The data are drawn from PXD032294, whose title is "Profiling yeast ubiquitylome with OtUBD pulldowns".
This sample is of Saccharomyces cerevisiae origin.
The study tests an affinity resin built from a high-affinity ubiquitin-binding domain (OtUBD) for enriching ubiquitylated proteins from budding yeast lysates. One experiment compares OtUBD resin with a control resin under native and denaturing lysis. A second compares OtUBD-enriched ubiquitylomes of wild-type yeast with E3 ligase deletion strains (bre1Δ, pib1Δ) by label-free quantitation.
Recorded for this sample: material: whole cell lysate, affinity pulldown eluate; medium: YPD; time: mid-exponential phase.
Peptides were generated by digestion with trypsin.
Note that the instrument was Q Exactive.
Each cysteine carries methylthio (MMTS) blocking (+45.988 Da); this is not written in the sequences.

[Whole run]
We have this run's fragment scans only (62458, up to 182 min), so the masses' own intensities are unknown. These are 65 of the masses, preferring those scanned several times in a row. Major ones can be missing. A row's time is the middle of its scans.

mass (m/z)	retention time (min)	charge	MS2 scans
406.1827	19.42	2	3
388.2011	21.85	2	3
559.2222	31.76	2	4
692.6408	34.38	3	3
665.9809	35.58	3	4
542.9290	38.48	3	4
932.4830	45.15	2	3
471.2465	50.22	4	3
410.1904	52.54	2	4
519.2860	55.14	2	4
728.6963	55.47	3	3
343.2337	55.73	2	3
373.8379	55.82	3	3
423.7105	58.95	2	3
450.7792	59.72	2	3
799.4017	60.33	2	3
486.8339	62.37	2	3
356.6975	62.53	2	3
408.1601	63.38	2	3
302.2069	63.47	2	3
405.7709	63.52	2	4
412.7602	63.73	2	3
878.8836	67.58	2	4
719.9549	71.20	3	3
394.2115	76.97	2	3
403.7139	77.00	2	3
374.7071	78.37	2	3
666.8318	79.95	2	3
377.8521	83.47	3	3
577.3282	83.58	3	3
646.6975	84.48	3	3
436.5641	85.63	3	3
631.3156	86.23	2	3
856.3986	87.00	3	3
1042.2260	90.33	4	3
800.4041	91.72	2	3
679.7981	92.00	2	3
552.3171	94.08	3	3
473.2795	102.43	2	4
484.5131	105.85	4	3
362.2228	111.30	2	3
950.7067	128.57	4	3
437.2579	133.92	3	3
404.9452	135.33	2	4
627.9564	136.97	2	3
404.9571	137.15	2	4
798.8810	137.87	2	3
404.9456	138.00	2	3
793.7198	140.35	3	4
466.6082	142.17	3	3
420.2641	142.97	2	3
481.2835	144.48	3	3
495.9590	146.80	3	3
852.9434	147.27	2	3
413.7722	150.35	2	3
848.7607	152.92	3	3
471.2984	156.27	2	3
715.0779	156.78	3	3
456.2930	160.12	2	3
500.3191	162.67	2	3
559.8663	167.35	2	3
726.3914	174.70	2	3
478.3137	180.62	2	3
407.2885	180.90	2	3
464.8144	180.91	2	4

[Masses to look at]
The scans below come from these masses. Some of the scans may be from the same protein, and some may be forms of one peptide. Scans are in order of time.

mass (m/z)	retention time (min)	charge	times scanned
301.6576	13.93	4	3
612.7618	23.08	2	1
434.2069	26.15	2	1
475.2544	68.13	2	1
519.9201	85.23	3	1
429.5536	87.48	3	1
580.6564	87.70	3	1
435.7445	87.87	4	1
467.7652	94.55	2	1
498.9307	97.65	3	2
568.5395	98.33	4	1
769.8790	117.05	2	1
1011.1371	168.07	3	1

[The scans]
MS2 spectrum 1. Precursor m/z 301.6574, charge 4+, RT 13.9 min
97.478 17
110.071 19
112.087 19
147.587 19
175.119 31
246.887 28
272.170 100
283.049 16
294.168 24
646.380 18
Peak identities: immonium H 110.071; immonium R-NH3 112.087; b2^2 147.587; y1 175.119; y2 272.170; b2 294.168
Suggested sequence: RHETHRDPR (confidence 90%)
Source protein: Glutamate synthase [NADH] (GLT1, Q12680)

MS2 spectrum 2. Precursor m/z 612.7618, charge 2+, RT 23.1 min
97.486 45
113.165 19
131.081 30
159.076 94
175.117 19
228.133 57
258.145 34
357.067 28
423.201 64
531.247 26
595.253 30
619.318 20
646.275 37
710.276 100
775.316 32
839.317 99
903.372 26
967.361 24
Peak identities: a2 131.081; b2 159.076; y1 175.117; internal VQ 228.133; b3 258.145; y3 423.201; y5 595.253; y6-CH4SO 646.275; y6 710.276; y7-CH4SO 775.316; y7 839.317; b9 903.372
Suggested sequence: SAVQEN(+0.98)GDTM(+15.99)R (confidence 99%)
Source protein: Glutamate synthase [NADH] (GLT1, Q12680)

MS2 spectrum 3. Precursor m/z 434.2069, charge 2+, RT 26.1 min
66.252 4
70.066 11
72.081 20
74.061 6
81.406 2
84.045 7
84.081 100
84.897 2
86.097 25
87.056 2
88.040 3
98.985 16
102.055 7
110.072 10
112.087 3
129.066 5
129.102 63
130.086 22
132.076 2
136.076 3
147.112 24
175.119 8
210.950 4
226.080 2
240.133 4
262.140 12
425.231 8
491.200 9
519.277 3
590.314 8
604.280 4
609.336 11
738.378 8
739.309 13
Peak identities: immonium V 72.081; immonium K-NH3 84.081; immonium D 88.040; y1-H2O 129.102; y1-NH3 130.086; y1 147.112; y2 262.140; y5 519.277; y6 590.314; y7 739.309
Suggested sequence: KCAASVDK (confidence 99%)
Source protein: Glutamate synthase [NADH] (GLT1, Q12680)

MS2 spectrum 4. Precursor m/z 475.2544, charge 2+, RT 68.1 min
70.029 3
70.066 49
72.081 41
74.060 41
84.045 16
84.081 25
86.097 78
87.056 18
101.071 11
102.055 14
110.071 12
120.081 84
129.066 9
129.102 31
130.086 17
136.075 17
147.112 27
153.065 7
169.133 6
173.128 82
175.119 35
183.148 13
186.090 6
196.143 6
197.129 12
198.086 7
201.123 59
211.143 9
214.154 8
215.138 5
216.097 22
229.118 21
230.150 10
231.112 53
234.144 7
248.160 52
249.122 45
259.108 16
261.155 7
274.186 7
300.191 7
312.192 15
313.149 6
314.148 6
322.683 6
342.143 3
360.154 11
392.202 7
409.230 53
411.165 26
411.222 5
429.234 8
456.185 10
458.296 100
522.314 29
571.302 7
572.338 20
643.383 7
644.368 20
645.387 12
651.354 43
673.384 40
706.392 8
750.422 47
Peak identities: immonium P 70.066; immonium T 74.060; immonium E-H2O 84.045; immonium K-NH3 84.081; immonium L/I 86.097; immonium N 87.056; a1 102.055; immonium F 120.081; y1-H2O 129.102; y1-NH3 130.086; y1 147.112; y2-H2O 230.150; y2 248.160; a2 249.122; b2-H2O 259.108; internal PIT 312.192; internal TNP 313.149; b3-H2O 360.154; y4 458.296; y5 572.338; y6 673.384
Suggested sequence: EFTNPITK (confidence 90%)
Source protein: Glutamate synthase [NADH] (GLT1, Q12680)

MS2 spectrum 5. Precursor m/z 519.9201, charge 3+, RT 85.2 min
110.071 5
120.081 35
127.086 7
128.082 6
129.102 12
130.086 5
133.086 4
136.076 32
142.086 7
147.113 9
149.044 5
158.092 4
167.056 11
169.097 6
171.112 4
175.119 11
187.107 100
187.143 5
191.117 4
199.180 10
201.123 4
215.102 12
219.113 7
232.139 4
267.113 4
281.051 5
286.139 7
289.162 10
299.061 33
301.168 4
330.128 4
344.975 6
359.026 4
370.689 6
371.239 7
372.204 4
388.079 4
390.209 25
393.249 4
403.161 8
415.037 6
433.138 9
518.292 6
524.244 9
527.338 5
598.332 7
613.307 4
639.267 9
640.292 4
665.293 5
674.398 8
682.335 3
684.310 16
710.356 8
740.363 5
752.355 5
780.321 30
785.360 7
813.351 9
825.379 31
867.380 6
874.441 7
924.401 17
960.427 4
Peak identities: immonium F 120.081; immonium Y 136.076; y1-NH3 158.092; y1 175.119; y2 232.139; y3 289.162; y4-H2O 372.204; y4 390.209; b6 598.332; y6 684.310; y7 813.351; b8 874.441; y8 960.427
Suggested sequence: IKGNNAFEYMTGGR (confidence 99%)
Source protein: Glutamate synthase [NADH] (GLT1, Q12680)

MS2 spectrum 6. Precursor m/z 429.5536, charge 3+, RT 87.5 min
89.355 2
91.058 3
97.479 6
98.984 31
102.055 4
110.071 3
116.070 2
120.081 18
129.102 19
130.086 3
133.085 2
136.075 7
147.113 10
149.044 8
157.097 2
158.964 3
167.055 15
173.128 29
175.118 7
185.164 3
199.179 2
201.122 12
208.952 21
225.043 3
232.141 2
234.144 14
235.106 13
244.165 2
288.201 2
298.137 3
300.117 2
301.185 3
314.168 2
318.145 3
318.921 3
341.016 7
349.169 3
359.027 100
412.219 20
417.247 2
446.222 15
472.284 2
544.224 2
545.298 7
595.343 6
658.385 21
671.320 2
Peak identities: immonium E 102.055; y1-H2O 129.102; y1-NH3 130.086; y1 147.113; y2 234.144; b3 314.168; y3 349.169; y4 446.222; y5 545.298; b6 671.320
Suggested sequence: VVDLEDAVPDSK (confidence 90%)
Source protein: Glutamate synthase [NADH] (GLT1, Q12680)

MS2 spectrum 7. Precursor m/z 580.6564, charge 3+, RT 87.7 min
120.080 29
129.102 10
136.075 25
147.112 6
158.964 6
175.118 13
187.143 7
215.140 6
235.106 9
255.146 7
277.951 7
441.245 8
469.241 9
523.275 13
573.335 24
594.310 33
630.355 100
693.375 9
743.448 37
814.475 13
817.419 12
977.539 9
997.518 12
Peak identities: immonium Y 136.075; y1 175.118; internal TI-CO 187.143; internal TI 215.140; internal YA 235.106; y2-NH3 255.146; y5 573.335; y6 630.355; y8 814.475; y9 977.539; b9 997.518
Suggested sequence: NKHNAVVYAIGSTIPR (confidence 90%)
Source protein: Glutamate synthase [NADH] (GLT1, Q12680)

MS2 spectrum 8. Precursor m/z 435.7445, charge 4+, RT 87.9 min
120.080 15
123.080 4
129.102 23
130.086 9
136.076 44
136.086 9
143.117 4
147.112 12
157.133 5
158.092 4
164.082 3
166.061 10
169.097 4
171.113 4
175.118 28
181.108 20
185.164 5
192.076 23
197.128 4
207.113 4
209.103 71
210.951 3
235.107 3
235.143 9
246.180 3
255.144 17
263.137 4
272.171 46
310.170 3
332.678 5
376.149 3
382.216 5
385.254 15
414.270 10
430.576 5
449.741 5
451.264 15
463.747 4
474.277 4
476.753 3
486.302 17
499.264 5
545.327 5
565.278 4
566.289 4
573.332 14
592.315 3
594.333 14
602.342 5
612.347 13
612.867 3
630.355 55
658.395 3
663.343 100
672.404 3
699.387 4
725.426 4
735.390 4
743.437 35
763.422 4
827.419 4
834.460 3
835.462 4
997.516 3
Same neutral mass as scan 7, in a different charge state and at about the same time. Recurring here: scan 7's b9, y1, y5 and y6.
Peak identities: immonium Y 136.076; internal AV-CO 143.117; y1-NH3 158.092; internal AV 171.113; y1 175.118; internal YA-CO 207.113; internal YA 235.107; y4-NH3^2 235.143; b7^3 255.144; internal VY 263.137; y2 272.171; b6^2 332.678; b7^2 382.216; y3 385.254; b8^2 463.747; y4 486.302; b9^2 499.264; b5 565.278; y5 573.332; y6-H2O 612.347; y6 630.355; y7-H2O 725.426; y7 743.437; b7 763.422; b9 997.516
Suggested sequence: NKHNAVVYAIGSTIPR (confidence 99%)
Source protein: Glutamate synthase [NADH] (GLT1, Q12680)

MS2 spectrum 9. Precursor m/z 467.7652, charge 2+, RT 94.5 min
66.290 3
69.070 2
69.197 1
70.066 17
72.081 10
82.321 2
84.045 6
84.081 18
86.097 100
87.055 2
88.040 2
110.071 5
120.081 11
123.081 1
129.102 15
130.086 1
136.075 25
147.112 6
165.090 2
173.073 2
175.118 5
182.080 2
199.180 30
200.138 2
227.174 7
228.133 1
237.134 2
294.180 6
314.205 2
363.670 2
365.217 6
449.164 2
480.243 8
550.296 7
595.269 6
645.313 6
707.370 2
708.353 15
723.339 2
Peak identities: immonium K-NH3 84.081; immonium L/I 86.097; immonium D 88.040; immonium F 120.081; y1-H2O 129.102; y1-NH3 130.086; y1 147.112; a2 199.180; b2 227.174; y2 294.180; y3 365.217; internal DN(+0.98)AF 449.164; y4 480.243; y5 595.269; y6 708.353
Suggested sequence: IIIDN(+0.98)AFK (confidence 99%)
Source protein: Glutamate synthase [NADH] (GLT1, Q12680)

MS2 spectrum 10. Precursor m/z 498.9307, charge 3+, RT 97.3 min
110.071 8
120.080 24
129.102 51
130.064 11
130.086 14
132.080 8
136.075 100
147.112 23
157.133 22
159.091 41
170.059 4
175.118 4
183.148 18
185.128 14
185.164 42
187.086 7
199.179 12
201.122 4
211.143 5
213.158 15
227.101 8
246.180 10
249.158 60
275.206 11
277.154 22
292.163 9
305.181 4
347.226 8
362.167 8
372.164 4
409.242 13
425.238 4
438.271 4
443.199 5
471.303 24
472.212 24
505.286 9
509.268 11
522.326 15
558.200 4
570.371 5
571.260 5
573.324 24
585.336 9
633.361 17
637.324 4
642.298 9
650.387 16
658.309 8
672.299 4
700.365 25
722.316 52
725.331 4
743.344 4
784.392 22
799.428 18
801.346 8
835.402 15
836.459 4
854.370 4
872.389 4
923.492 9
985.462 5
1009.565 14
Peak identities: y1-H2O 129.102; y1-NH3 130.086; immonium Y 136.075; y1 147.112; immonium W 159.091; y2 246.180; y3 409.242; b4 472.212; y4 522.326; y5-NH3 633.361; y5 650.387; b6 658.309; y6 836.459; y7 923.492
Suggested sequence: NKNDVSWQLYVK as its M+1 isotope (confidence 99%)
Source protein: Glutamate synthase [NADH] (GLT1, Q12680)

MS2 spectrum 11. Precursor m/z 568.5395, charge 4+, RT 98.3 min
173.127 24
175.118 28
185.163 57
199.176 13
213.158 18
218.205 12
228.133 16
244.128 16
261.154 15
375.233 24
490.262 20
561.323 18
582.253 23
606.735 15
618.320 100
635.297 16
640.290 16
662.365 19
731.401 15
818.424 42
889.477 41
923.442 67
Peak identities: y1 175.118; y3 375.233; y4 490.262; y5 618.320; b12^2 635.297; b6-H2O 640.290; y6 731.401; y7 818.424; y8 889.477
Suggested sequence: DGGYKHVNEPTAIASLQDTVR (confidence 90%)
Source protein: Glutamate synthase [NADH] (GLT1, Q12680)

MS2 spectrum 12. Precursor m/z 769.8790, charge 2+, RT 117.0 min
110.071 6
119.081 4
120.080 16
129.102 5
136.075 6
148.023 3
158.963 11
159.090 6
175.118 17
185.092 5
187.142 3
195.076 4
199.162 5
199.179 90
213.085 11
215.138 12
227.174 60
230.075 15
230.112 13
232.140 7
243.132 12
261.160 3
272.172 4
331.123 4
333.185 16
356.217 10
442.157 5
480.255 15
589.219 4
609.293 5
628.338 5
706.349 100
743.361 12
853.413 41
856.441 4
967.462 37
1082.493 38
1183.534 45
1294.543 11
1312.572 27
Peak identities: immonium F 120.080; y1 175.118; a2 199.179; internal LE-CO 215.138; b2 227.174; internal N(+0.98)N 230.075; y2 232.140; internal LE 243.132; internal TN(+0.98)N 331.123; y3 333.185; b3 356.217; y4 480.255; y5 609.293; y6 706.349; y7 853.413; y8 967.462; y9 1082.493; y10 1183.534; y11 1312.572
Suggested sequence: LLETN(+0.98)NFPEFTGR (confidence 98%)
Source protein: Glutamate synthase [NADH] (GLT1, Q12680)

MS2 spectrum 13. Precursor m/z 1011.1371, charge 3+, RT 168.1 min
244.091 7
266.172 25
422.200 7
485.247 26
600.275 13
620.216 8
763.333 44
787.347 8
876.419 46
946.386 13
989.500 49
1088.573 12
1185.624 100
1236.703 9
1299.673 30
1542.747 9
Peak identities: internal NE 244.091; y3 485.247; y4 600.275; y5 763.333; y6 876.419; b10 946.386; y7 989.500; y8 1088.573; y9 1185.624; y10 1299.673; y12 1542.747
Suggested sequence: EALGSMGNDAPLACLNENPVLLYDYFR (confidence 90%)
Source protein: Glutamate synthase [NADH] (GLT1, Q12680)

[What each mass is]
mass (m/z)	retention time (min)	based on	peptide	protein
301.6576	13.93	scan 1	RHETHRDPR	GLT1
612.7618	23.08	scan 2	SAVQEN(+0.98)GDTM(+15.99)R	GLT1
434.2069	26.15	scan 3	KCAASVDK	GLT1
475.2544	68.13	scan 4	EFTNPITK	GLT1
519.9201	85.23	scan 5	IKGNNAFEYMTGGR	GLT1
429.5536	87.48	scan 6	VVDLEDAVPDSK	GLT1
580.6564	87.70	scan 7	NKHNAVVYAIGSTIPR	GLT1
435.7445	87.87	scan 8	NKHNAVVYAIGSTIPR	GLT1
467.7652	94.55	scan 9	IIIDN(+0.98)AFK	GLT1
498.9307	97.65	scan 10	NKNDVSWQLYVK as its M+1 isotope	GLT1
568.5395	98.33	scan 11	DGGYKHVNEPTAIASLQDTVR	GLT1
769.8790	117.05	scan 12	LLETN(+0.98)NFPEFTGR	GLT1
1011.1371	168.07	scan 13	EALGSMGNDAPLACLNENPVLLYDYFR	GLT1

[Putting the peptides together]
- Scans 1, 2, 3, 4, 5, 6, 7, 8, 9, 10, 11, 12 and 13: 12 peptides of Glutamate synthase [NADH] (GLT1, Q12680). These scans cover residues 539-565, 864-896, 977-987, 1445-1458, 1618-1629, 1650-1658, 1666-1673, 1722-1734, 1761-1768, 1866-1881 and 2108-2115 of its 2145 residues.